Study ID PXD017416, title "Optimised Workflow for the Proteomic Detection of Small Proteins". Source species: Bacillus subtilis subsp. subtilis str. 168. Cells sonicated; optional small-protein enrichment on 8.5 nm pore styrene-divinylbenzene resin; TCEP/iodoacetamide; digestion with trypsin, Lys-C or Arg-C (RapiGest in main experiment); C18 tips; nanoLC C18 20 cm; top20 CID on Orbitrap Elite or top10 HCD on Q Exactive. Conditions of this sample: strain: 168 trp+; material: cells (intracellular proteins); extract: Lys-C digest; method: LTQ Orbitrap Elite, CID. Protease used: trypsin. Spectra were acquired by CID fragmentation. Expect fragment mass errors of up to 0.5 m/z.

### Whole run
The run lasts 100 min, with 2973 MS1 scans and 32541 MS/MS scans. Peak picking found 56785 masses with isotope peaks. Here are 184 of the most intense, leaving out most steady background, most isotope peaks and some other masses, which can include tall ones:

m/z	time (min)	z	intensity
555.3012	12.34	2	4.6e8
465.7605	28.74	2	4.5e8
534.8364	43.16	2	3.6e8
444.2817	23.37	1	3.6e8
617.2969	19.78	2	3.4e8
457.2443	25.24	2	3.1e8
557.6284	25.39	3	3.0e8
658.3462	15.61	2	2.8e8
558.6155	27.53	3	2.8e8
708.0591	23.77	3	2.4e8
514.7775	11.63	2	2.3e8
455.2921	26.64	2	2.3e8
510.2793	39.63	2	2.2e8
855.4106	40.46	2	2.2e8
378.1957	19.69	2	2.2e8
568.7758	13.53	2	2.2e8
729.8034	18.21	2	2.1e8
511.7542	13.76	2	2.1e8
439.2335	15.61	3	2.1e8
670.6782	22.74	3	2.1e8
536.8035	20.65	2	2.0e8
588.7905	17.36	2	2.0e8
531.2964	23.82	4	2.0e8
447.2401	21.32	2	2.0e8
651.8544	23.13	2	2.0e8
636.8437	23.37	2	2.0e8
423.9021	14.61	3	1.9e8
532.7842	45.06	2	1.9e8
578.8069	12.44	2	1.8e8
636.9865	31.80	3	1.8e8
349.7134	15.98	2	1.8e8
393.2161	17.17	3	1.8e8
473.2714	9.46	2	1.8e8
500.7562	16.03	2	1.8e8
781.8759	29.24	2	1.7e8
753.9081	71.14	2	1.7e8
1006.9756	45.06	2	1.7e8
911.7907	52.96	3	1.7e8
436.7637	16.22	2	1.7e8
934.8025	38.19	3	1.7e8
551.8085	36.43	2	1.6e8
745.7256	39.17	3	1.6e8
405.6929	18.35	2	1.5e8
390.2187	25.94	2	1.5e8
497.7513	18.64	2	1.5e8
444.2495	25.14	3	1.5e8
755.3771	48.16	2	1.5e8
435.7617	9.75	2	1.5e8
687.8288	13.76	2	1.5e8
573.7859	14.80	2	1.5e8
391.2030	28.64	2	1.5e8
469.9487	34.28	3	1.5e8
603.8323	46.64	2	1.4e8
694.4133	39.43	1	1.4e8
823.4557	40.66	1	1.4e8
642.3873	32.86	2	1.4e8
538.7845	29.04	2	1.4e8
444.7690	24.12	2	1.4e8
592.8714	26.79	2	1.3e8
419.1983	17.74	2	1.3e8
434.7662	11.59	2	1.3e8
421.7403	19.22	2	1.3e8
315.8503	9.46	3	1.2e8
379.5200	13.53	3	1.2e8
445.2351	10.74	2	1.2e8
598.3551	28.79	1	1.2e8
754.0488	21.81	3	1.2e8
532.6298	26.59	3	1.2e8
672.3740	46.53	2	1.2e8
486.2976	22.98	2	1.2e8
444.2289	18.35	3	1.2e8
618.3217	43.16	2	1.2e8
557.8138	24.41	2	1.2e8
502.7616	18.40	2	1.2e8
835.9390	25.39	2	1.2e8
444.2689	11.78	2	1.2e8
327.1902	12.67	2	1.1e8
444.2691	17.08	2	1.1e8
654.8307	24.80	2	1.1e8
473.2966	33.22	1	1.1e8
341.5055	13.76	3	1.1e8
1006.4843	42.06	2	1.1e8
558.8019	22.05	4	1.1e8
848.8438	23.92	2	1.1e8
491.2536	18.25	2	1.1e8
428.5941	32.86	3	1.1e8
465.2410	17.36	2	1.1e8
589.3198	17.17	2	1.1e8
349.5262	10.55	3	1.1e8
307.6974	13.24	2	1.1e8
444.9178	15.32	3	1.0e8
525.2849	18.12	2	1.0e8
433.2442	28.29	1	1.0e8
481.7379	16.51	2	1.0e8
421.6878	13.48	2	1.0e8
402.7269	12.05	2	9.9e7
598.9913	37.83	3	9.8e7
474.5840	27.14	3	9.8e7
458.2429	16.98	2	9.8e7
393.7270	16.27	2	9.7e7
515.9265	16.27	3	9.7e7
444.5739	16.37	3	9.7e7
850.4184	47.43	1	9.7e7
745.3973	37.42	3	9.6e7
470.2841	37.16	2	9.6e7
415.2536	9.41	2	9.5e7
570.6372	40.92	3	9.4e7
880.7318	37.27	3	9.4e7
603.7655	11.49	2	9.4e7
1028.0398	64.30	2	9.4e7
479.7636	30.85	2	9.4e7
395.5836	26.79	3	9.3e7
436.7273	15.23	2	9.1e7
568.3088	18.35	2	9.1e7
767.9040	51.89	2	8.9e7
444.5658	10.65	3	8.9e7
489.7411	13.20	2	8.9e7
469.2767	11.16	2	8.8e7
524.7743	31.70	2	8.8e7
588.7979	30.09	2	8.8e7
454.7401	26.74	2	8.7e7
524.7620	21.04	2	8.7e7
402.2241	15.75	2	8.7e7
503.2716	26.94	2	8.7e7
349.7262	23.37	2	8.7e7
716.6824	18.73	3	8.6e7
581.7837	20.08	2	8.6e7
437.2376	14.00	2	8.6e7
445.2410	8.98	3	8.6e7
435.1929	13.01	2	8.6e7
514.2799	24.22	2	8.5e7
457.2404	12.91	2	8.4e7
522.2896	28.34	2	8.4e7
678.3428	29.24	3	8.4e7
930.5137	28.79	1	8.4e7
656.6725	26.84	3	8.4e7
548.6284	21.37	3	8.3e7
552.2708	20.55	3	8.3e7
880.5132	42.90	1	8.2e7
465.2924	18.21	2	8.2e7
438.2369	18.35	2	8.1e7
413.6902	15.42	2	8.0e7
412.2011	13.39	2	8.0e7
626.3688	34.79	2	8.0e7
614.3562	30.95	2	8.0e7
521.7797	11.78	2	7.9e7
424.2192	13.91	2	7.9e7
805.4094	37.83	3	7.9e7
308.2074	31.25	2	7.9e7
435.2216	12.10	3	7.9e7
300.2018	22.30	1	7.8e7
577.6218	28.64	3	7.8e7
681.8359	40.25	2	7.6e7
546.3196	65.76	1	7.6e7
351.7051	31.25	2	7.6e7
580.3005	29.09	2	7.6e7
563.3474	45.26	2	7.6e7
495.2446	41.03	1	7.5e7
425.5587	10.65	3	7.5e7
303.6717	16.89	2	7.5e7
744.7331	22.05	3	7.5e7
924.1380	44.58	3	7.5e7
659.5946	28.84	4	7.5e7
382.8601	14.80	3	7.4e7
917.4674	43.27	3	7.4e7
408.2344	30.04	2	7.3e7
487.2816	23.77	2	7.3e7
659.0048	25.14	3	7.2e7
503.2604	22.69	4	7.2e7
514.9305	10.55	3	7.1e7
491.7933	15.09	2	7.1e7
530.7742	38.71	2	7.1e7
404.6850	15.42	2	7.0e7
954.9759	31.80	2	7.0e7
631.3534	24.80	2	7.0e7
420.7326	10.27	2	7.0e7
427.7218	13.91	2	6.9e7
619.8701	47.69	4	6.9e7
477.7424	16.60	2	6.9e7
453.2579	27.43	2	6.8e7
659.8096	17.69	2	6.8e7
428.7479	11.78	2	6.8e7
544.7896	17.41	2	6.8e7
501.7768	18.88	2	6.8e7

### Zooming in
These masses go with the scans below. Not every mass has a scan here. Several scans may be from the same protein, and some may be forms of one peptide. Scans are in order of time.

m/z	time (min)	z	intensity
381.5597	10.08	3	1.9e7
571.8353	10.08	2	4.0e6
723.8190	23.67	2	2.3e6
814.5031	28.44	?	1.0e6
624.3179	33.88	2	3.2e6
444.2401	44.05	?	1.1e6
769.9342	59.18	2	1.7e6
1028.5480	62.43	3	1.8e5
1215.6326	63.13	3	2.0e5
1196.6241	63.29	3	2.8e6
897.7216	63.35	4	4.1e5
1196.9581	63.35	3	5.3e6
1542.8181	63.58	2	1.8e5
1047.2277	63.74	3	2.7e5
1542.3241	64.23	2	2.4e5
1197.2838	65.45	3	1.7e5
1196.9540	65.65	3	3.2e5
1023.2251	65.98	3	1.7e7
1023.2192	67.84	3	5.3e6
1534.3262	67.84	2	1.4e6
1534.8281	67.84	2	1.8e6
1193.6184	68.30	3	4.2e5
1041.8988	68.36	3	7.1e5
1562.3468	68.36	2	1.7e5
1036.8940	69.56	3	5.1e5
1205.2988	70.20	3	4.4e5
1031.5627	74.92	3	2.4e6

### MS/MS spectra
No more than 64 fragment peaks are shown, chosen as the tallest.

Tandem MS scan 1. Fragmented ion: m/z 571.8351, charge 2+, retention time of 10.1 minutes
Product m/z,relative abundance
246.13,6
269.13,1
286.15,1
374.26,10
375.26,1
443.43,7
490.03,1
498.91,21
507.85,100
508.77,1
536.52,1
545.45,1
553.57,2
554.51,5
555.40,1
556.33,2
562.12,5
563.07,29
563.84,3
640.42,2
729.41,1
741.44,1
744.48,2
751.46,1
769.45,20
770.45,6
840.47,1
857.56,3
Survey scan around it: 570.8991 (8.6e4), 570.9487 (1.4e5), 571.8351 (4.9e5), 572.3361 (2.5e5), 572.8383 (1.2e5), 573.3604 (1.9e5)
Match: ERIAVAEARK (secure)
Labelled peaks: parent-H2O^2 at 563.07 | b7 at 769.45 | y3 at 374.26 | b7 iso1 at 770.45 | y8 at 857.56 | b6 at 640.42 | y3 iso1 at 375.26 | b7-H2O at 751.46

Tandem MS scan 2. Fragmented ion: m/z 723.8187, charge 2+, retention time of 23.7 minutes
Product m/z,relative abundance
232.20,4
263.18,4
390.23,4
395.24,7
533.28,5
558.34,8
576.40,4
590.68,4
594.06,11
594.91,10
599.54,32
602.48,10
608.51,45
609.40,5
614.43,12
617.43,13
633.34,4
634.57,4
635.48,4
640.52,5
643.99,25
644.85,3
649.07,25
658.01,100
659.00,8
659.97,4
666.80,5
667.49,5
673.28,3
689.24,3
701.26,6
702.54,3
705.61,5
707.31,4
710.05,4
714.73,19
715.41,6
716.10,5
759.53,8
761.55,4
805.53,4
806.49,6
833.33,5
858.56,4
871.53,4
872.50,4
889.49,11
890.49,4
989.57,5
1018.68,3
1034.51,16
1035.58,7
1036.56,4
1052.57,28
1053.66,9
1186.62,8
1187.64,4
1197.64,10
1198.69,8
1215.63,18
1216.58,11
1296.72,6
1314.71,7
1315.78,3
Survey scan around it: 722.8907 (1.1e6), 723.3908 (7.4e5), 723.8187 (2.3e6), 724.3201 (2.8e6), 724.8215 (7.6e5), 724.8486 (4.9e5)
Match: EEAQRSGMYYVN (secure)
Labelled peaks: b11^2 at 658.01 | b10^2 at 608.51 | b10-H2O^2 at 599.54 | b9 at 1052.57 | b11-H2O^2 at 649.07 | parent-H2O^2 at 714.73 | b10 at 1215.63 | b9-H2O at 1034.51 | b5 at 614.43 | b8 at 889.49 | b10 iso1 at 1216.58 | b10-H2O at 1197.64 | b9 iso1 at 1053.66 | b10-H2O iso1 at 1198.69 | y4 at 558.34 | b11 at 1314.71 | y3 at 395.24 | b11-H2O at 1296.72 | y8 at 989.57 | y2 at 232.20 | b8 iso1 at 890.49 | b8-H2O at 871.53 | b11 iso1 at 1315.78

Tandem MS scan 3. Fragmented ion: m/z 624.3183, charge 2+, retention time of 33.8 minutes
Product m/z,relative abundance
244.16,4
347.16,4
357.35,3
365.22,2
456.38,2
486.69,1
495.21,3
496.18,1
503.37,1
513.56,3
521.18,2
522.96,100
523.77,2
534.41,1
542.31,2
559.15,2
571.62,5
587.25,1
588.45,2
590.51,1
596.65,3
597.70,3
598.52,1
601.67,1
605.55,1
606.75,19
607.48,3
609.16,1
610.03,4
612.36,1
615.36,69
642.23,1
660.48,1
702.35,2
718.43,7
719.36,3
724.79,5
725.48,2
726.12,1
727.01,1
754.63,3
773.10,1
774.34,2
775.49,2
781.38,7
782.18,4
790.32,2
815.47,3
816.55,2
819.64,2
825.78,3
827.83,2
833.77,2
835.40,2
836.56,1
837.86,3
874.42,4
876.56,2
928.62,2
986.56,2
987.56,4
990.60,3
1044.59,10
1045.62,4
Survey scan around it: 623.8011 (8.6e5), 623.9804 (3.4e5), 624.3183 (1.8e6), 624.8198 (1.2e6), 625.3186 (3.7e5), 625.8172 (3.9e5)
Match: QENGTFDVLPK (secure)
Labelled peaks: parent-H2O^2 at 615.36 | y6 at 718.43 | y2 at 244.16 | b8-NH3 at 874.42 | b9-NH3 at 987.56 | y6 iso1 at 719.36 | y9 at 990.60 | y3 at 357.35 | y7 at 819.64 | y8 at 876.56 | y4 at 456.38

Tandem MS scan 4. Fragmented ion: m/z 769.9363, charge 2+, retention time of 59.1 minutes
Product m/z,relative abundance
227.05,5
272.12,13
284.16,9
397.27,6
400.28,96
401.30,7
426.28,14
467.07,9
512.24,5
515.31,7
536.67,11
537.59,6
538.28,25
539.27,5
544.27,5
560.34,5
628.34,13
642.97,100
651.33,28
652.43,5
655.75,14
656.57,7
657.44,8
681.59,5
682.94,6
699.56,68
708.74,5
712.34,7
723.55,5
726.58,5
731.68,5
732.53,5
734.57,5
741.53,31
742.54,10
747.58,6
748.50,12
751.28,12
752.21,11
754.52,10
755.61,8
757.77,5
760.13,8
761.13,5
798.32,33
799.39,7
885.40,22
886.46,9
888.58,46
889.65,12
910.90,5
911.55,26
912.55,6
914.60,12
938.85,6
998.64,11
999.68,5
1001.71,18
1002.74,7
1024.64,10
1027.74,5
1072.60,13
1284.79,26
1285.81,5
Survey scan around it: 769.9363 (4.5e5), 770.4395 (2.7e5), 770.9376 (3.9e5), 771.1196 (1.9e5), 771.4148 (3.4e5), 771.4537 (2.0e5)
Match: (+26.02)-DLPDALFIIDPRK (probable)
Labelled peaks: y11^2 at 642.97 | y3 at 400.28 | y12^2 at 699.56 | y7 at 888.58 | b7 at 798.32 | y6 at 741.53 | b6 at 651.33 | b8 at 911.55 | y11 at 1284.79 | b5 at 538.28 | y8 at 1001.71 | y5 at 628.34 | y9 at 1072.60 | y7 iso1 at 889.65 | b9 at 1024.64 | y6 iso1 at 742.54 | b7 iso1 at 799.39 | y3 iso1 at 401.30 | y8 iso1 at 1002.74 | y4 at 515.31 | b8 iso1 at 912.55 | y11 iso1 at 1285.81 | b5 iso1 at 539.27 | b6 iso1 at 652.43 | y6-H2O at 723.55

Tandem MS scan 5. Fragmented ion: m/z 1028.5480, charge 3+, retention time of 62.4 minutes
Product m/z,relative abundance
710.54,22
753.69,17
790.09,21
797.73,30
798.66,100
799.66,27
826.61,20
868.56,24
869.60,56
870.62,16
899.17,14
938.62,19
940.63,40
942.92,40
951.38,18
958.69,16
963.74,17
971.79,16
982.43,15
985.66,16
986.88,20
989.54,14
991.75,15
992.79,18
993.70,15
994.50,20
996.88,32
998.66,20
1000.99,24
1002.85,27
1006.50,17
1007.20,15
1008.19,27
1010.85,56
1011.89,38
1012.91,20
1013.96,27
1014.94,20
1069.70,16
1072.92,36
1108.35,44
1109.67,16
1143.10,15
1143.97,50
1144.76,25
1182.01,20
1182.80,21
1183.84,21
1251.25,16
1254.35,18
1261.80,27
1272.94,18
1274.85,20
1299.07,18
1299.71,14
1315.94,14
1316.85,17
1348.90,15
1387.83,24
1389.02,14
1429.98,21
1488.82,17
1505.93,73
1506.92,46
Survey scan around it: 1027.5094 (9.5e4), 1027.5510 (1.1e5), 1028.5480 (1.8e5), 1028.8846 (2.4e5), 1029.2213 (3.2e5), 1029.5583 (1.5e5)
Match: IGM(+15.99)TQVFAENGDLIPVTVIEAAPN(+0.98)VVLQK (uncertain); else IGM(+15.99)TQVFAENGDLIPVTVIEAAPNVVLQ(+0.98)K (outside chance)
The peaks do not settle the modification site.
Labelled peaks (first sequence): y7 at 798.66 | b14 at 1505.93 | y8 at 869.60 | b22^2 at 1143.97 | b14 iso1 at 1506.92 | b21^2 at 1108.35 | y9 at 940.63 | b18-H2O^2 at 942.92 | b20^2 at 1072.92 | y7 iso1 at 799.66 | b19^2 at 1008.19 | y15^2 at 790.09 | y11 at 1182.80 | b14^2 at 753.69 | y10 at 1069.70 | y8 iso1 at 870.62 | b26^2 at 1348.90 | y19^2 at 989.54

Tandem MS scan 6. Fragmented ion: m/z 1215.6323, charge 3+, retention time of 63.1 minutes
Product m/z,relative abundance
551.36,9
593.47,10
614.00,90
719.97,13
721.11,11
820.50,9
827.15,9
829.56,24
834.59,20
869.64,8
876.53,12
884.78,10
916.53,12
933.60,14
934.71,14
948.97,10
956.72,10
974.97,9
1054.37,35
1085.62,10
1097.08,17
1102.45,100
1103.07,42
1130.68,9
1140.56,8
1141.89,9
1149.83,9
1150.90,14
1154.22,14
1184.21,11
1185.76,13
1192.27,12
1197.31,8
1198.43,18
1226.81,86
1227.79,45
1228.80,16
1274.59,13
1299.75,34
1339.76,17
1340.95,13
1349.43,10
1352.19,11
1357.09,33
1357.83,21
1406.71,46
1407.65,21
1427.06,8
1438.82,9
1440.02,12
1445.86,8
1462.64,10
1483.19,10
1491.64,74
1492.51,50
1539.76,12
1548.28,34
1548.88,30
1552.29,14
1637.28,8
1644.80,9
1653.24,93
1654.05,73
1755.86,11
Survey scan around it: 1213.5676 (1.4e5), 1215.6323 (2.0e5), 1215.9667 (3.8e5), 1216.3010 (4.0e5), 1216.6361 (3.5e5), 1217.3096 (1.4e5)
Match: LNIPIIGIVDTNC(+57.02)DPDEIDVVIPANDD(+57.02)AIRAVK (outside chance); else LNIPIIGIVDTNC(+57.02)DPDEIDVVIPAND(+57.02)DAIRAVK (outside chance)
The peaks do not settle the modification site.
Labelled peaks (first sequence): y30^3 at 1102.45 | y30^2 at 1653.24 | y11^2 at 614.00 | y11 at 1226.81 | y27^2 at 1491.64 | y11 iso1 at 1227.79 | y19^2 or b19^2 at 1054.37 | y24^2 at 1357.09 | y7 at 829.56 | b8 at 834.59 | y12 at 1339.76 | b9 at 933.60 | y12 iso1 at 1340.95 | y13^2 at 719.97 | y26^2 at 1462.64 | b11 at 1149.83 | b5 at 551.36 | y13 at 1438.82

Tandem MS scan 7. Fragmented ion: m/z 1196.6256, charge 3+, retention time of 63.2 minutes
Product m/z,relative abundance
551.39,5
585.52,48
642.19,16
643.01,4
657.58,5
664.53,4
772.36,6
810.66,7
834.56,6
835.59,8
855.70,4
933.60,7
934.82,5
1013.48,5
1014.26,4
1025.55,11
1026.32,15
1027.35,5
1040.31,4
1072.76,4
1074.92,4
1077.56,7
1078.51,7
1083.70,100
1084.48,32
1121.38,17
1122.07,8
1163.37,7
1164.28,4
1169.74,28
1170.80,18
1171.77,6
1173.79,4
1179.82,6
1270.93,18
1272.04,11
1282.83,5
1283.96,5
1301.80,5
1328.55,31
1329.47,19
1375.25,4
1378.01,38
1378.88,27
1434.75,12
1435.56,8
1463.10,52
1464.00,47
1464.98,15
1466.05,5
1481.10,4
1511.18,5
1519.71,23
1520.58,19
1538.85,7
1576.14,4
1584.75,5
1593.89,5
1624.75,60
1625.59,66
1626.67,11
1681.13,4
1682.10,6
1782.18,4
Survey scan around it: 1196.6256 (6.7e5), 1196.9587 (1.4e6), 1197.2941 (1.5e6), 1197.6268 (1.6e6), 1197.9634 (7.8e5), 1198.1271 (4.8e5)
Match: LNIPIIGIVDTNC(+57.02)DPDEIDVVIPANDDAIRAVK (secure)
Labelled peaks: y30^2 at 1624.75 | y27^2 at 1463.10 | y11^2 at 585.52 | y25^2 at 1378.01 | y24^2 at 1328.55 | y11 at 1169.74 | y28^2 at 1519.71 | y23^2 at 1270.93 | y11 iso1 at 1170.80 | y31^3 at 1121.38 | y12^2 at 642.19 | y19^2 at 1025.55 | y21^2 at 1163.37 | b14 at 1538.85 | b9 at 933.60 | y7 at 772.36 | b8 at 834.56 | y12 at 1282.83 | b5 at 551.39 | y6 at 657.58 | y12 iso1 at 1283.96 | b6 at 664.53 | y10 at 1072.76 | y31^2 at 1681.13 | y29^2 at 1576.14

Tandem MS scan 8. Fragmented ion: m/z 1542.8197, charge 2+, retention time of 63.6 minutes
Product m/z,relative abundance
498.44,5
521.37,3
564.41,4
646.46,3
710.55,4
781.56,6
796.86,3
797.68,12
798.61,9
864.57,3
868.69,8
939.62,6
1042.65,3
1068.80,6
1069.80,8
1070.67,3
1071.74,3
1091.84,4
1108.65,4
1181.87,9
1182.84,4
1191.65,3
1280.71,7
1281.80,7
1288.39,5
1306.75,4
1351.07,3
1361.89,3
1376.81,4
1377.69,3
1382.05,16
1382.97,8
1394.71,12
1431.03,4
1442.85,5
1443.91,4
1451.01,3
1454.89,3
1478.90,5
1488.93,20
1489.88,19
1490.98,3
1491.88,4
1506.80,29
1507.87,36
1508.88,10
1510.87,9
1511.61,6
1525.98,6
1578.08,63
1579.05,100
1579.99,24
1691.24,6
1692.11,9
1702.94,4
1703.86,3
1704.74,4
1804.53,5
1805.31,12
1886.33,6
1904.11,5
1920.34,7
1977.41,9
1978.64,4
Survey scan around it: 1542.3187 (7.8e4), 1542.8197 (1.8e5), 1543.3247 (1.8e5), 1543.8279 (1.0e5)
Match: IGM(+15.99)TQ(+0.98)VFAEN(+0.98)GDLIPVTVIEAAPNVVLQK (favoured); else IGM(+15.99)TQVFAEN(+0.98)GDLIPVTVIEAAPNVVLQK at M+1 (outside chance)
Labelled peaks (first sequence): y15 at 1578.08 | b14 at 1507.87 | y13 at 1382.05 | b13 at 1394.71 | b17 at 1805.31 | y7 at 797.68 | b14 iso1 at 1508.88 | y11 at 1181.87 | y8 at 868.69 | y13 iso1 at 1382.97 | b12 at 1281.80 | y9 at 939.62 | y16 at 1691.24 | y10 at 1068.80 | b18 at 1904.11 | y11 iso1 at 1182.84 | b13-H2O at 1376.81

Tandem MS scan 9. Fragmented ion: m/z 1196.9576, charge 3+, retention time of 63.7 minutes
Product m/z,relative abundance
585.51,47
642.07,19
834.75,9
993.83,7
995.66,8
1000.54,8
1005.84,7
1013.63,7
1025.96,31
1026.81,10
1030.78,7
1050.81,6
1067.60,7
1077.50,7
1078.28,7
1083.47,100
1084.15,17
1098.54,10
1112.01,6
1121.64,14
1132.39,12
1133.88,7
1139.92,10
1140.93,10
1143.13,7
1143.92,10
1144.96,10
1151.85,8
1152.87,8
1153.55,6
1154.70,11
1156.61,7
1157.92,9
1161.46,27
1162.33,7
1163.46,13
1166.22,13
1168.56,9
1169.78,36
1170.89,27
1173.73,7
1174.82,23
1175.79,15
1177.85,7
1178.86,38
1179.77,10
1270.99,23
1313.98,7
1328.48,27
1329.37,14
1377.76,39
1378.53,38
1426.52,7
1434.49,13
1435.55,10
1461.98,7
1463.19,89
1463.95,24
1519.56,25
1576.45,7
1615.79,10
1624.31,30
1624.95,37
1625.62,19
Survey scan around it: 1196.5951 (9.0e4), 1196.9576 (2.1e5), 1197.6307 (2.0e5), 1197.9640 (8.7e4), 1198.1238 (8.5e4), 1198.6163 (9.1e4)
Match: LNIPIIGIVDTNC(+57.02)DPDEIDVVIPAN(+0.98)DDAIRAVK (outside chance); else LNIPIIGIVDTN(+0.98)C(+57.02)DPDEIDVVIPANDDAIRAVK (outside chance)
The peaks do not settle the modification site.
Labelled peaks (first sequence): y20^2 at 1083.47 | y27^2 at 1463.19 | y30^2 at 1624.95 | y19^2 at 1025.96 | y24^2 at 1328.48 | y28^2 at 1519.56 | y23^2 at 1270.99 | y31^3 or a11 at 1121.64 | y21^2 at 1163.46 | y21-H2O^2 at 1154.70 | y30-H2O^2 at 1615.79 | b8 at 834.75 | y29^2 at 1576.45 | y28^3 at 1013.63

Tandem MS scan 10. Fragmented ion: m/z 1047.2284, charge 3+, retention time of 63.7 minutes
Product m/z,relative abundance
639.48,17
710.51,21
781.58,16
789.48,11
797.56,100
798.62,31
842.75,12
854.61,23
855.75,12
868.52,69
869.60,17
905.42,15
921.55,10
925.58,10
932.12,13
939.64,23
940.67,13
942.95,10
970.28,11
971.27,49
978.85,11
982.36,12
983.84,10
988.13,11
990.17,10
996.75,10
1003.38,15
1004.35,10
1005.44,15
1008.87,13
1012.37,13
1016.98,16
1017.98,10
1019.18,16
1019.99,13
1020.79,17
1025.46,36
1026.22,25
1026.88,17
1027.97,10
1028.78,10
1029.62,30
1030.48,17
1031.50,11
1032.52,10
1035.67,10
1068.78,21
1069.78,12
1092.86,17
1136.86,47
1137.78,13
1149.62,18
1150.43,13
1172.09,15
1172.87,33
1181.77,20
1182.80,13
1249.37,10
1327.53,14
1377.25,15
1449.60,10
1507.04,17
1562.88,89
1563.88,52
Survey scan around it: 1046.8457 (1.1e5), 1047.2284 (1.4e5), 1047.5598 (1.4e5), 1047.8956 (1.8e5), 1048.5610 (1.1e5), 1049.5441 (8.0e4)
Match: (+57.02)-IGM(+15.99)TQVFAENGDLIPVTVIEAAPNVVLQK (outside chance); else IGM(+15.99)TQVFAE(+57.02)NGDLIPVTVIEAAPNVVLQK (outside chance)
The peaks do not settle the modification site.
Labelled peaks (first sequence): y7 at 797.56 | b14 at 1562.88 | y8 at 868.52 | b14 iso1 at 1563.88 | b18-H2O^2 at 971.27 | b21^2 at 1136.86 | y7 iso1 at 798.62 | y9 at 939.64 | y10 at 1068.78 | y11 at 1181.77 | y8 iso1 at 869.60 | b22^2 at 1172.09 | b25^2 at 1327.53 | y9 iso1 at 940.67 | y11 iso1 at 1182.80 | y10 iso1 at 1069.78 | y15^2 at 789.48 | b8 at 921.55

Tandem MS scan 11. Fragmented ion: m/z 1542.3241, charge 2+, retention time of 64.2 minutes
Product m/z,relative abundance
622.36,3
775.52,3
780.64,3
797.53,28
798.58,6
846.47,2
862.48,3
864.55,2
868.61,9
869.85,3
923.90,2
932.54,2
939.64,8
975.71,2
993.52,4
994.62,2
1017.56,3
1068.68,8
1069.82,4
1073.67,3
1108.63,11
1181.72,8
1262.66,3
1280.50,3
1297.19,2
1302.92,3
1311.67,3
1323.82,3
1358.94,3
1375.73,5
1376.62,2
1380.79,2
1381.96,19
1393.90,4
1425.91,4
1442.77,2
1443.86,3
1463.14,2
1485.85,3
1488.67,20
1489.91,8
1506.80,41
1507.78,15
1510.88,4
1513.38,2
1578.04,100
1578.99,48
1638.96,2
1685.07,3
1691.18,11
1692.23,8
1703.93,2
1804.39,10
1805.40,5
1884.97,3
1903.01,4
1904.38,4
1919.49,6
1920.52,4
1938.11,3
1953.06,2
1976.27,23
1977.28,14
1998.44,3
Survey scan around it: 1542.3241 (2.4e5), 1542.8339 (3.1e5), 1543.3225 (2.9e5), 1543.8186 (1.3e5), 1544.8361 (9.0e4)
Match: IGM(+15.99)TQVFAEN(+0.98)GDLIPVTVIEAAPNVVLQK (probable)
Labelled peaks: y15 at 1578.04 | y15 iso1 at 1578.99 | b14 at 1506.80 | y7 at 797.53 | y19 at 1976.27 | b14-H2O at 1488.67 | y13 at 1381.96 | b14 iso1 at 1507.78 | y19 iso1 at 1977.28 | b10 at 1108.63 | y16 at 1691.18 | y17 at 1804.39 | y8 at 868.61 | y11 at 1181.72 | y10 at 1068.68 | y9 at 939.64 | y16 iso1 at 1692.23 | y7 iso1 at 798.58 | y17 iso1 at 1805.40 | b13-H2O at 1375.73 | b18 at 1903.01 | b9 at 993.52 | y10 iso1 at 1069.82 | y28^2 at 1485.85 | b18-H2O at 1884.97 | b12-H2O at 1262.66 | b7-H2O at 775.52 | b16-H2O at 1685.07 | b9-H2O at 975.71 | b8 at 864.55 | b8-H2O at 846.47 | b9 iso1 at 994.62

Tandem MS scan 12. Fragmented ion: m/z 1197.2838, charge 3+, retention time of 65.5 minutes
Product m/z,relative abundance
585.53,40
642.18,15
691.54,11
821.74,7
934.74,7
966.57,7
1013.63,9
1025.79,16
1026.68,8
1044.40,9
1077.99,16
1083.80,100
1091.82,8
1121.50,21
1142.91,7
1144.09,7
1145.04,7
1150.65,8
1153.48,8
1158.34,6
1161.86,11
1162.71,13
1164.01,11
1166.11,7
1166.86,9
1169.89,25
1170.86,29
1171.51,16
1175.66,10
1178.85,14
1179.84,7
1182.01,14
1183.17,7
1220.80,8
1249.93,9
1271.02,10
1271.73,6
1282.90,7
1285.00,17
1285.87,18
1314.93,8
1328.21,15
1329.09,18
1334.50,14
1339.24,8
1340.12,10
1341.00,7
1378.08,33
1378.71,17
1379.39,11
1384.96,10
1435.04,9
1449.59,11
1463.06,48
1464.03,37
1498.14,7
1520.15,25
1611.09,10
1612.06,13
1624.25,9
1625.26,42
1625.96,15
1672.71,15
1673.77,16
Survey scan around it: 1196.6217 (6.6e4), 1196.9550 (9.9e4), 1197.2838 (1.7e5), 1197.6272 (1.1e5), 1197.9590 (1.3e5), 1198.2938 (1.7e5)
Match: LNIPIIGIVDTN(+0.98)C(+57.02)DPDEIDVVIPAN(+0.98)DDAIRAVK (outside chance); else LN(+0.98)IPIIGIVDTN(+0.98)C(+57.02)DPDEIDVVIPANDDAIRAVK (outside chance); else LN(+0.98)IPIIGIVDTNC(+57.02)DPDEIDVVIPAN(+0.98)DDAIRAVK (outside chance)
The peaks do not settle the modification site.
Labelled peaks (first sequence): y20^2 at 1083.80 | y30^2 at 1625.26 | y28^2 at 1520.15 | y24^2 at 1329.09 | b24-H2O^2 at 1285.87 | y25^2 at 1378.71 | b31^2 or y31-H2O^2 at 1672.71 | y21^2 at 1164.01 | y26^2 at 1435.04 | y23^2 at 1271.73

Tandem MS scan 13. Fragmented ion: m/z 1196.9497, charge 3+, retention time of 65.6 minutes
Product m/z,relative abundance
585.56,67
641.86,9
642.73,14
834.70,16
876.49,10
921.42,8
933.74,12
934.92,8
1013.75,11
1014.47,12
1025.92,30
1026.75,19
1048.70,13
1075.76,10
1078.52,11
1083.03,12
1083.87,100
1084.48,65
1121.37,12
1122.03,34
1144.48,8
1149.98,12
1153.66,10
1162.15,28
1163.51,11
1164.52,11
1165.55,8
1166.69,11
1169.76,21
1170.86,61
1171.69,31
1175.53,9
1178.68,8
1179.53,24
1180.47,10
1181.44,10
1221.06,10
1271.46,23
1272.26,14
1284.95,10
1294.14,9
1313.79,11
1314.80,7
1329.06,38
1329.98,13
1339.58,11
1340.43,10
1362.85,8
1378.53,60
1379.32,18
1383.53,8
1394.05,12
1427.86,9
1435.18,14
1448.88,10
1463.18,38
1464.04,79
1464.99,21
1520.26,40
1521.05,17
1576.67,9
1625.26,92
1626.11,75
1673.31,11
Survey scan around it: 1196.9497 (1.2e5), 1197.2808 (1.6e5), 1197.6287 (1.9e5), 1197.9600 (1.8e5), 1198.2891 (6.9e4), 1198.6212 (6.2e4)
Against scan 7, the neutral mass is about 0.97 Da heavier. The peaks in common include that scan's b8, b9, y19^2, y21^2, y27^2 and y31^3.
Match: LNIPIIGIVDTNC(+57.02)DPDEIDVVIPAN(+0.98)DDAIRAVK (favoured)
Labelled peaks: y20^2 or y30^3 at 1083.87 | y30^2 at 1625.26 | y11 at 1170.86 | y25^2 at 1378.53 | y27^2 at 1463.18 | y24^2 at 1329.06 | y11 iso1 at 1171.69 | y19^2 at 1025.92 | y23^2 at 1271.46 | b8 at 834.70 | y26^2 at 1435.18 | b10 at 1048.70 | b9 at 933.74 | y31^3 at 1121.37 | y28^3 at 1013.75 | y21^2 at 1163.51 | y22^2 at 1221.06 | b21^2 or y11-NH3 at 1153.66 | b24^2 at 1294.14 | y29^2 at 1576.67 | b21-H2O^2 at 1144.48 | b9 iso1 at 934.92

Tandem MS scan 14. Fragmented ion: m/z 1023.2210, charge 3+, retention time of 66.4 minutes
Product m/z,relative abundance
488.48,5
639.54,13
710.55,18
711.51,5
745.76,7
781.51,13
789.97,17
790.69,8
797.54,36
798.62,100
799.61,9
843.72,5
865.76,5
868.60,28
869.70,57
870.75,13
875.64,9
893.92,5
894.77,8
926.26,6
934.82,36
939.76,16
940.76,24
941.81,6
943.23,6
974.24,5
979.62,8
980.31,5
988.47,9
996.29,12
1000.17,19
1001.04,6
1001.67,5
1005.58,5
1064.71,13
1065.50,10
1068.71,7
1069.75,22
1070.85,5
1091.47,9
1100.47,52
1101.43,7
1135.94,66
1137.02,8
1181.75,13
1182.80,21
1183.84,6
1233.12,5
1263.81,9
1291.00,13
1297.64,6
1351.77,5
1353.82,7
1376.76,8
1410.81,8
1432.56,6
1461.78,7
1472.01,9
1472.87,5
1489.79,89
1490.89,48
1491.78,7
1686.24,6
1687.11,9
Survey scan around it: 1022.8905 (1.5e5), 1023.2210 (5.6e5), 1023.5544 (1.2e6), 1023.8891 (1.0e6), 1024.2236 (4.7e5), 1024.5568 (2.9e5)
Match: IGMTQVFAENGDLIPVTVIEAAPNVVLQ(+0.98)K (uncertain); else IGMTQVFAENGDLIPVTVIEAAPN(+0.98)VVLQK (outside chance); else IGMTQVFAENGDLIPVTVIEAAPNVVLQK at M+1 (outside chance)
Labelled peaks (first sequence): y7 at 798.62 | b14 at 1489.79 | b22^2 at 1135.94 | y8 at 869.70 | b21^2 at 1100.47 | b14 iso1 at 1490.89 | b18-H2O^2 at 934.82 | y9 at 940.76 | y10 at 1069.75 | y11 at 1182.80 | b19^2 at 1000.17 | y15^2 at 789.97 | b20^2 at 1064.71 | b25^2 at 1291.00 | y8 iso1 at 870.75 | b21-H2O^2 or b10 at 1091.47 | y12-H2O or b12 at 1263.81 | y7 iso1 at 799.61 | b13 at 1376.76 | b14^2 at 745.76 | y9 iso1 at 941.81 | y11 iso1 at 1183.84 | y10 iso1 at 1070.85 | y19-H2O^2 at 980.31 | b16^2 at 843.72 | y4 at 488.48

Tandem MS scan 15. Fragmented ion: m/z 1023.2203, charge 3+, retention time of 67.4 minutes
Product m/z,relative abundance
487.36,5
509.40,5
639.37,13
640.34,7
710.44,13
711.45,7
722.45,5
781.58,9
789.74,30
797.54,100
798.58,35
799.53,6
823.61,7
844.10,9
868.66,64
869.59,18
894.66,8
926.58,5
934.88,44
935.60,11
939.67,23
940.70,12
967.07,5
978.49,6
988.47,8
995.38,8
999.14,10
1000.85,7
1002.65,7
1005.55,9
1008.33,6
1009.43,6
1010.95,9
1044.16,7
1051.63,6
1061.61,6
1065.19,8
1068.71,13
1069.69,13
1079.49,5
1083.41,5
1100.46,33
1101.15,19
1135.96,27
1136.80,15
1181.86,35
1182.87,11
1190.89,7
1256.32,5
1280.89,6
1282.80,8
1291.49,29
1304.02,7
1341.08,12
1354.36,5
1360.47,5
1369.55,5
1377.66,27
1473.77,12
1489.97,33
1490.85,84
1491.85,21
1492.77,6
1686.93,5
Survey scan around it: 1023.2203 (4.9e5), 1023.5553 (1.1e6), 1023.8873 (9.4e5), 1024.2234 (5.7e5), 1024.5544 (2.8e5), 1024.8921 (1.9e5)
Match: IGMTQ(+0.98)VFAENGDLIPVTVIEAAPNVVLQK (uncertain); else IGMTQVFAEN(+0.98)GDLIPVTVIEAAPNVVLQK (uncertain)
The peaks do not settle the modification site.
Labelled peaks (first sequence): y7 at 797.54 | b14 at 1490.85 | y8 at 868.66 | b18-H2O^2 at 934.88 | y7 iso1 at 798.58 | y11 at 1181.86 | b21^2 at 1100.46 | y15^2 at 789.74 | b25^2 at 1291.49 | b13 at 1377.66 | y9 at 939.67 | b14 iso1 at 1491.85 | y8 iso1 at 869.59 | y10 at 1068.71 | b26^2 at 1341.08 | y9 iso1 at 940.70 | b14-NH3 at 1473.77 | y11 iso1 at 1182.87 | b16^2 at 844.10 | y19^2 at 988.47 | b20^2 at 1065.19 | b17^2 at 894.66 | b19^2 at 1000.85 | y10-NH3 at 1051.63 | y12 at 1280.89 | b9 at 978.49 | y4 at 487.36 | b16 at 1686.93

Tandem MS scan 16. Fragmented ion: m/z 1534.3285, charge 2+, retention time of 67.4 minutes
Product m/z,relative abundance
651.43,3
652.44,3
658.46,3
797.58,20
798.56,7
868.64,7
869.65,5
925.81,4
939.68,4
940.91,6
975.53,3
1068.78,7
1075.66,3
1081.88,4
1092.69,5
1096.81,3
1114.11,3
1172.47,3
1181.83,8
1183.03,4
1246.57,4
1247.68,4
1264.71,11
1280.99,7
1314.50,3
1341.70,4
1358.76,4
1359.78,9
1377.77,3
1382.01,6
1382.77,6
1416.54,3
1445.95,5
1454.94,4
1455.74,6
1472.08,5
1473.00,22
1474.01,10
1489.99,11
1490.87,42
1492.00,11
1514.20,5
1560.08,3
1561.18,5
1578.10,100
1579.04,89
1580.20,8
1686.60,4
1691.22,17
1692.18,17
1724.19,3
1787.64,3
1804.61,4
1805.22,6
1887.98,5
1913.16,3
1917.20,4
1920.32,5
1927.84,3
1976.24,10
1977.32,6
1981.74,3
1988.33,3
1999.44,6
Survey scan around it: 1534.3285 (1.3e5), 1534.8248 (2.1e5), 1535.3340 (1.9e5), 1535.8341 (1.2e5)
Against scan 11, the neutral mass is about 15.99 Da lighter. The peaks in common include scan 11's y8, y9, y10, y11, y13, y15, y16 and y19. Shifted by that mass: that scan's b10 to 1092.69, b14 to 1490.87.
Match: IGMTQVFAEN(+0.98)GDLIPVTVIEAAPNVVLQK (favoured); else IGMTQ(+0.98)VFAENGDLIPVTVIEAAPNVVLQK (outside chance)
The peaks do not settle the modification site.
Labelled peaks (first sequence): y15 at 1578.10 | y15 iso1 at 1579.04 | b14 at 1490.87 | y7 at 797.58 | y16 at 1691.22 | y16 iso1 at 1692.18 | b14 iso1 at 1492.00 | b12 at 1264.71 | y19 at 1976.24 | b13-H2O at 1359.78 | y11 at 1181.83 | y8 at 868.64 | y12 at 1280.99 | y7 iso1 at 798.56 | y10 at 1068.78 | y19 iso1 at 1977.32 | y13 at 1382.01 | b10 at 1092.69 | y8 iso1 at 869.65 | y11 iso1 at 1183.03 | y9 at 939.68 | b10-NH3 at 1075.66 | y15-H2O at 1560.08 | b13 at 1377.77

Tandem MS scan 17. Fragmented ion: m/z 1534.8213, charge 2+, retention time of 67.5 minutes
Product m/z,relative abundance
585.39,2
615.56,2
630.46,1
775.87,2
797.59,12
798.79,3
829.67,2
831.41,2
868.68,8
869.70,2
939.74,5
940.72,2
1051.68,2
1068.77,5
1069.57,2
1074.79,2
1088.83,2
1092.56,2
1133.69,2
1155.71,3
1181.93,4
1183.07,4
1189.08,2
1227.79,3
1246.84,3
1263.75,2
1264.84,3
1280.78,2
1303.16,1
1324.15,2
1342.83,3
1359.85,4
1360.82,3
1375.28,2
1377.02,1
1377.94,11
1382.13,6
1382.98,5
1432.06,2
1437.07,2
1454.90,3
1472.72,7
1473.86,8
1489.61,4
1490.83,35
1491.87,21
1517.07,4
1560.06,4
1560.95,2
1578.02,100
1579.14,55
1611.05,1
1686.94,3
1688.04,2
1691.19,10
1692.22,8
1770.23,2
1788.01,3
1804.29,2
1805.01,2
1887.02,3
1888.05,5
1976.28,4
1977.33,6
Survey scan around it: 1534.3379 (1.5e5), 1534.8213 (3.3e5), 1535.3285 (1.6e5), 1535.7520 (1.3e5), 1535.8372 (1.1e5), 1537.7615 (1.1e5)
Match: IGMTQVFAEN(+0.98)GDLIPVTVIEAAPNVVLQK at M+1 (probable)
Labelled peaks: y15 at 1578.02 | y15 iso1 at 1579.14 | b14 at 1490.83 | b14 iso1 at 1491.87 | y7 at 797.59 | b13 at 1377.94 | y16 at 1691.19 | y16 iso1 at 1692.22 | y8 at 868.68 | b14-NH3 at 1473.86 | b14-H2O at 1472.72 | y13 at 1382.13 | y19 iso1 at 1977.33 | y10 at 1068.77 | y9 at 939.74 | y13 iso1 at 1382.98 | y11 at 1181.93 | b13-H2O at 1359.85 | y19 at 1976.28 | y15-H2O at 1560.06 | b16 at 1686.94 | b12 at 1264.84 | b17 at 1788.01 | b18 at 1887.02 | y7 iso1 at 798.79 | b12-H2O at 1246.84 | b10 at 1092.56 | b16 iso1 at 1688.04 | b8-NH3 at 831.41 | y8 iso1 at 869.70 | y10 iso1 at 1069.57 | y9 iso1 at 940.72 | y15-H2O iso1 at 1560.95 | b6 at 630.46

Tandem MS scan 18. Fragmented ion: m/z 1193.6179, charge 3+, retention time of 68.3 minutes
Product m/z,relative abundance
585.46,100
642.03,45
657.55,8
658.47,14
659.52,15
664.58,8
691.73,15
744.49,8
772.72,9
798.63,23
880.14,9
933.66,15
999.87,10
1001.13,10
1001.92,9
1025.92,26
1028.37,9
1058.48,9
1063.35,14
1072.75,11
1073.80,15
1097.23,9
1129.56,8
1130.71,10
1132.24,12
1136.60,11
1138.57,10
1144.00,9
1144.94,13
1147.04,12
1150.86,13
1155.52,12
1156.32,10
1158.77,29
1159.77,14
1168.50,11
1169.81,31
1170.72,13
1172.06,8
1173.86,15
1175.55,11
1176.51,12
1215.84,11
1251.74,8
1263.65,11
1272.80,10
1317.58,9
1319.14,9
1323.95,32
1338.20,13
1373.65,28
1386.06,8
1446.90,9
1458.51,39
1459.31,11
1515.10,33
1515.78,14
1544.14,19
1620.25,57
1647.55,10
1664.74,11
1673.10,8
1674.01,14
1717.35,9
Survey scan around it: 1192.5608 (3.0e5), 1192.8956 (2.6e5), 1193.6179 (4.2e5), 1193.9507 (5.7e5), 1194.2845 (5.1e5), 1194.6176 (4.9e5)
Against scan 7, the neutral mass is about 9.02 Da lighter. The peaks in common include that scan's b6, b9, y6, y10, y11, y11^2, y12^2 and y19^2. Shifted by that mass, divided by the ion's charge: scan 7's y21^2 to 1158.77, y24^2 to 1323.95, y25^2 to 1373.65, y27^2 to 1458.51, y28^2 to 1515.10.
Match: LNIPIIGIVDTNC(+47.98)DPDEIDVVIPANDDAIRAVK (probable)
Labelled peaks: y11^2 at 585.46 | y30^2 at 1620.25 | y12^2 at 642.03 | y27^2 at 1458.51 | y28^2 at 1515.10 | y24^2 at 1323.95 | y11 at 1169.81 | y21^2 at 1158.77 | y25^2 at 1373.65 | y19^2 at 1025.92 | y15^2 at 798.63 | b9 at 933.66 | y11 iso1 at 1170.72 | y22^2 at 1215.84 | b12 at 1263.65 | y10 at 1072.75 | b32^2 at 1717.35 | y6 at 657.55 | b6 at 664.58

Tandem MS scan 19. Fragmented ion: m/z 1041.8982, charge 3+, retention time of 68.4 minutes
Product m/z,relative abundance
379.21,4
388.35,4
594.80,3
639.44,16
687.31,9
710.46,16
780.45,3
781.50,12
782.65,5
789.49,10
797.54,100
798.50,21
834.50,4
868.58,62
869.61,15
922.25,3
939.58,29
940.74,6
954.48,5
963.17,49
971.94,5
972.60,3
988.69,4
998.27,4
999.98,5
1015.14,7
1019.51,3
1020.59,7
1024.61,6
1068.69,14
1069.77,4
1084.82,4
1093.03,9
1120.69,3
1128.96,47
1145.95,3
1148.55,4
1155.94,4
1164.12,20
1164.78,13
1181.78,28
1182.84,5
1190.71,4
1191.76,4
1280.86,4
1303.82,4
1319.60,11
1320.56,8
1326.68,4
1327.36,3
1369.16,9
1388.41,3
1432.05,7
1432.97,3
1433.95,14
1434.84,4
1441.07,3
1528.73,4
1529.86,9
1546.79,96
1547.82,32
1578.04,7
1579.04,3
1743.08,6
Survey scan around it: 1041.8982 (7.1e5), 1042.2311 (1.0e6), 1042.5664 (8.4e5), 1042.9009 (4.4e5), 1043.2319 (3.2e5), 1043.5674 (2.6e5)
Match: (+57.02)-IGMTQVFAENGDLIPVTVIEAAPNVVLQK (outside chance); else IGM(+57.02)TQVFAENGDLIPVTVIEAAPNVVLQK (outside chance)
The peaks do not settle the modification site.
Labelled peaks (first sequence): y7 at 797.54 | b14 at 1546.79 | y8 at 868.58 | b18-H2O^2 at 963.17 | b21^2 at 1128.96 | b14 iso1 at 1547.82 | y9 at 939.58 | y11 at 1181.78 | y7 iso1 at 798.50 | b22^2 at 1164.12 | y8 iso1 at 869.61 | y10 at 1068.69 | b25^2 at 1319.60 | y15^2 at 789.49 | b20^2 at 1093.03 | b26^2 at 1369.16 | b14-NH3 at 1529.86 | b6 at 687.31 | y15 at 1578.04 | y9 iso1 at 940.74 | b18^2 at 971.94 | y11 iso1 at 1182.84 | b7 at 834.50 | y3 at 388.35 | y19^2 at 988.69 | y10 iso1 at 1069.77 | y12 at 1280.86 | b10 at 1148.55 | b14-H2O at 1528.73 | y22^2 at 1145.95 | y15 iso1 at 1579.04

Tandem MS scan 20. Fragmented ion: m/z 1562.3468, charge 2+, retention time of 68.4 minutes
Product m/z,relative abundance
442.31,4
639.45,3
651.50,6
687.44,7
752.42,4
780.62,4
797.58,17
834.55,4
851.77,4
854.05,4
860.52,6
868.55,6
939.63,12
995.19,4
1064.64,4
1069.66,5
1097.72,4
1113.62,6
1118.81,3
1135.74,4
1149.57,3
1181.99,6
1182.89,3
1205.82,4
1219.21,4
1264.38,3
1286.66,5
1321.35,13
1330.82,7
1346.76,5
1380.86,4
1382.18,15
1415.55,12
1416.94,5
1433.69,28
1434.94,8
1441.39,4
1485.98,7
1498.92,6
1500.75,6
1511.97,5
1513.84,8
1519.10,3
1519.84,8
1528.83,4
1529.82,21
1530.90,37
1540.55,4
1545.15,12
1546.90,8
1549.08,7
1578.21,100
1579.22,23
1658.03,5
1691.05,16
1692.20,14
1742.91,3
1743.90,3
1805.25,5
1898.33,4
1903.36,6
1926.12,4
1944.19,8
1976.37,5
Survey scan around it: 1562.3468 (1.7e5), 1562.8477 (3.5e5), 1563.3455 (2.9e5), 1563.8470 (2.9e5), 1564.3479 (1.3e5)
Match: (+57.02)-IGMTQVFAENGDLIPVTVIEAAPNVVLQK (outside chance); else IGM(+57.02)TQVFAENGDLIPVTVIEAAPNVVLQK (outside chance)
The peaks do not settle the modification site.
Labelled peaks (first sequence): y15 at 1578.21 | b13 at 1433.69 | y15 iso1 at 1579.22 | b14-NH3 at 1529.82 | y7 at 797.58 | y16 at 1691.05 | y13 at 1382.18 | y16 iso1 at 1692.20 | y9 at 939.63 | b13-H2O at 1415.55 | b14 at 1546.90 | b6 at 687.44 | y11 at 1181.99 | y8 at 868.55 | y19 at 1976.37 | b14-H2O at 1528.83 | b4-H2O at 442.31 | b18-NH3 at 1926.12 | b11 at 1205.82 | y23^2 at 1219.21 | b7 at 834.55 | b16 at 1742.91 | b16 iso1 at 1743.90 | y11 iso1 at 1182.89

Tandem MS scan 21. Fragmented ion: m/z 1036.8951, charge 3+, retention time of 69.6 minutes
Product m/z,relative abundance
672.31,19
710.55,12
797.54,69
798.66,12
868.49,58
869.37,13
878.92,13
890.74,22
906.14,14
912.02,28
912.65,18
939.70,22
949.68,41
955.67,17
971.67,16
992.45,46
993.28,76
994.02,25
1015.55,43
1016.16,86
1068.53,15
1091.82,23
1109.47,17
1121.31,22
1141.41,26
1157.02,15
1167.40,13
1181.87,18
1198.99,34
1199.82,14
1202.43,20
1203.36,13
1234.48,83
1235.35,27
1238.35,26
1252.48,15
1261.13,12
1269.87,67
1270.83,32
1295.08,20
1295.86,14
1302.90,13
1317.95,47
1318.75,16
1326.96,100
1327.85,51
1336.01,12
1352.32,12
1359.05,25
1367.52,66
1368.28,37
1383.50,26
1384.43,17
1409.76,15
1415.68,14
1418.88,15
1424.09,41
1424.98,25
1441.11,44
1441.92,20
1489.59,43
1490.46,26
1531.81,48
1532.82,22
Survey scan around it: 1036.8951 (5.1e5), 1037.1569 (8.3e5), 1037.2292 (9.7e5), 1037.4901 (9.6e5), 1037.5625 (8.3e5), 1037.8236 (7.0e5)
Match: (+26.02)-IGM(+15.99)TQVFAENGDLIPVTVIEAAPNVVLQK (uncertain)
Labelled peaks: y7 at 797.54 | y8 at 868.49 | b14 at 1531.81 | y26^2 at 1383.50 | b14 iso1 at 1532.82 | b21^2 at 1121.31 | y9 at 939.70 | b6 at 672.31 | y11 at 1181.87 | b18-H2O^2 at 955.67 | y10 at 1068.53 | b22^2 at 1157.02 | b13 at 1418.88 | b17-H2O^2 at 906.14 | y8 iso1 at 869.37 | b25-H2O^2 at 1302.90 | y7 iso1 at 798.66 | b26-H2O^2 at 1352.32

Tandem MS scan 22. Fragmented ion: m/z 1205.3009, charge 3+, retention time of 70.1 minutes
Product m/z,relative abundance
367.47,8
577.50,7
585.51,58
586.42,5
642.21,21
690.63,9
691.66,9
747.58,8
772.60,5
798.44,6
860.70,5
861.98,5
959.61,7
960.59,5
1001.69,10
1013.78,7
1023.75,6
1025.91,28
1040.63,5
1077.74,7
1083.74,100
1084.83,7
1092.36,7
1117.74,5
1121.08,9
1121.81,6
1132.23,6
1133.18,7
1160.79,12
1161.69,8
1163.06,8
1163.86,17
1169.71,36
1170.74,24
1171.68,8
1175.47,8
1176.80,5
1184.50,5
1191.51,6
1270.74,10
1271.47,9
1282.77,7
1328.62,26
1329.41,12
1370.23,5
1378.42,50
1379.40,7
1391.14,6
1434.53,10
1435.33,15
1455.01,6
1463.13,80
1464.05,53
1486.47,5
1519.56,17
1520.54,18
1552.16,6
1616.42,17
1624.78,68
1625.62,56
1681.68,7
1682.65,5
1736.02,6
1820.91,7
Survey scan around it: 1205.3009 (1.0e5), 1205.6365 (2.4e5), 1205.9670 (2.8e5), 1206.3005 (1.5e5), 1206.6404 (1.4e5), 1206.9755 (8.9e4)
Relative to scan 7, the neutral mass is about 26.03 Da heavier. The peaks in common include scan 7's y19^2, y21^2, y23^2, y24^2, y27^2, y28^2, y30^2 and y31^3. Moved by the same mass: that scan's b5 to 577.50, b6 to 690.63, b8 to 860.70, b9 to 959.61.
Match: (+26.02)-LNIPIIGIVDTNC(+57.02)DPDEIDVVIPANDDAIRAVK (favoured)
Labelled peaks: y27^2 at 1463.13 | y30^2 at 1624.78 | y11^2 at 585.51 | y11 at 1169.71 | y19^2 at 1025.91 | y24^2 at 1328.62 | y11 iso1 at 1170.74 | y12^2 at 642.21 | y28^2 at 1519.56 | y23^2 at 1270.74 | y9 at 1001.69 | y26^2 at 1434.53 | b6 at 690.63 | y31^3 at 1121.08 | b3 at 367.47 | y21^2 at 1163.06 | b7 at 747.58 | b5 at 577.50 | y12 at 1282.77 | b9 at 959.61 | y7 at 772.60 | b8 at 860.70 | b9 iso1 at 960.59

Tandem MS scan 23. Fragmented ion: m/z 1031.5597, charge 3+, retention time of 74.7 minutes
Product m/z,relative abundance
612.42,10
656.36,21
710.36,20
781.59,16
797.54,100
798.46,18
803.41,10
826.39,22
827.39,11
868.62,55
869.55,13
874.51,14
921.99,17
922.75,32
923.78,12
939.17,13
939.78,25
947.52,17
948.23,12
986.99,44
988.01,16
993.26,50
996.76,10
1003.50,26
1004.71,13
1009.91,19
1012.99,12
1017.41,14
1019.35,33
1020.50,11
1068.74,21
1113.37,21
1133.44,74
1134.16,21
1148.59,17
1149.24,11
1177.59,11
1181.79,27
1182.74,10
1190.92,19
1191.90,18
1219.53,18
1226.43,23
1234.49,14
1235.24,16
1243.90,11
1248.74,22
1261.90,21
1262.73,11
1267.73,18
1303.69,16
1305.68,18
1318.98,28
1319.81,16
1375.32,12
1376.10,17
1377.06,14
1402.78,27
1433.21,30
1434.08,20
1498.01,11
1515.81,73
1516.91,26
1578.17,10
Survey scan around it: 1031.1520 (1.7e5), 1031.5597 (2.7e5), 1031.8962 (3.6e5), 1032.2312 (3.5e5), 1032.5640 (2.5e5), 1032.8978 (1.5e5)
Match: (+26.02)-IGMTQVFAENGDLIPVTVIEAAPNVVLQK (outside chance)
Labelled peaks: y7 at 797.54 | b14 at 1515.81 | y8 at 868.62 | y11 at 1181.79 | b13 at 1402.78 | b9 at 1003.50 | b14 iso1 at 1516.91 | y9 at 939.78 | b21^2 at 1113.37 | y10 or b20-H2O^2 at 1068.74 | b6 at 656.36 | y7 iso1 at 798.46 | y23^2 at 1219.53 | b22^2 at 1148.59 | b25^2 at 1303.69 | b8 at 874.51 | y8 iso1 at 869.55 | y11 iso1 at 1182.74 | b7 at 803.41

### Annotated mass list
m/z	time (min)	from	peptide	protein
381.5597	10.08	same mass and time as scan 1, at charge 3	ERIAVAEARK	rpsB
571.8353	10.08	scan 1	ERIAVAEARK	rpsB
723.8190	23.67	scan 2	EEAQRSGMYYVN	rpsB
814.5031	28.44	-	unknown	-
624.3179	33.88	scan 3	QENGTFDVLPK	rpsB
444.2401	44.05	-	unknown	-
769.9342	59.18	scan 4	(+26.02)-DLPDALFIIDPRK	rpsB
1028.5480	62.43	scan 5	IGM(+15.99)TQVFAENGDLIPVTVIEAAPN(+0.98)VVLQK (only a guess)	rplC, if the peptide is right
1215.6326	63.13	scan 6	LNIPIIGIVDTNC(+57.02)DPDEIDVVIPANDD(+57.02)AIRAVK (only a guess)	rpsB, if the peptide is right
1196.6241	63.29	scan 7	LNIPIIGIVDTNC(+57.02)DPDEIDVVIPANDDAIRAVK	rpsB
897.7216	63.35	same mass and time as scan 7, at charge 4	LNIPIIGIVDTNC(+57.02)DPDEIDVVIPANDDAIRAVK	rpsB
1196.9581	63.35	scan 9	LNIPIIGIVDTNC(+57.02)DPDEIDVVIPAN(+0.98)DDAIRAVK (only a guess)	rpsB, if the peptide is right
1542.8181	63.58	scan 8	IGM(+15.99)TQ(+0.98)VFAEN(+0.98)GDLIPVTVIEAAPNVVLQK (modification uncertain)	rplC
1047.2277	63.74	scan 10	(+57.02)-IGM(+15.99)TQVFAENGDLIPVTVIEAAPNVVLQK (only a guess)	rplC, if the peptide is right
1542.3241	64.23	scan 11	IGM(+15.99)TQVFAEN(+0.98)GDLIPVTVIEAAPNVVLQK	rplC
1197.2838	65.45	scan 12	LNIPIIGIVDTN(+0.98)C(+57.02)DPDEIDVVIPAN(+0.98)DDAIRAVK (only a guess)	rpsB, if the peptide is right
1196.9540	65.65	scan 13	LNIPIIGIVDTNC(+57.02)DPDEIDVVIPAN(+0.98)DDAIRAVK (uncertain)	rpsB, if the peptide is right
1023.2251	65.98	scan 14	IGMTQVFAENGDLIPVTVIEAAPNVVLQ(+0.98)K (only a guess)	rplC, if the peptide is right
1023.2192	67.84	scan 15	IGMTQ(+0.98)VFAENGDLIPVTVIEAAPNVVLQK (site uncertain)	rplC
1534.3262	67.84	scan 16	IGMTQVFAEN(+0.98)GDLIPVTVIEAAPNVVLQK (uncertain)	rplC, if the peptide is right
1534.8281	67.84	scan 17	IGMTQVFAEN(+0.98)GDLIPVTVIEAAPNVVLQK at M+1	rplC
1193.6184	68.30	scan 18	LNIPIIGIVDTNC(+47.98)DPDEIDVVIPANDDAIRAVK	rpsB
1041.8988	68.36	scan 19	(+57.02)-IGMTQVFAENGDLIPVTVIEAAPNVVLQK (only a guess)	rplC, if the peptide is right
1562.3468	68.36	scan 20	(+57.02)-IGMTQVFAENGDLIPVTVIEAAPNVVLQK (only a guess)	rplC, if the peptide is right
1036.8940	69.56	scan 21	(+26.02)-IGM(+15.99)TQVFAENGDLIPVTVIEAAPNVVLQK (only a guess)	rplC, if the peptide is right
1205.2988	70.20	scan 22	(+26.02)-LNIPIIGIVDTNC(+57.02)DPDEIDVVIPANDDAIRAVK (uncertain)	rpsB, if the peptide is right
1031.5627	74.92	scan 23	(+26.02)-IGMTQVFAENGDLIPVTVIEAAPNVVLQK (only a guess)	rplC, if the peptide is right

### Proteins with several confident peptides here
- Scans 1, 2, 3, 4, 7 and 18: 5 peptides of Small ribosomal subunit protein uS2 (rpsB, P21464). These scans cover residues 82-93, 121-131 and 156-211 of its 246 residues. Scans 6, 9, 12, 13 and 22 may belong here too.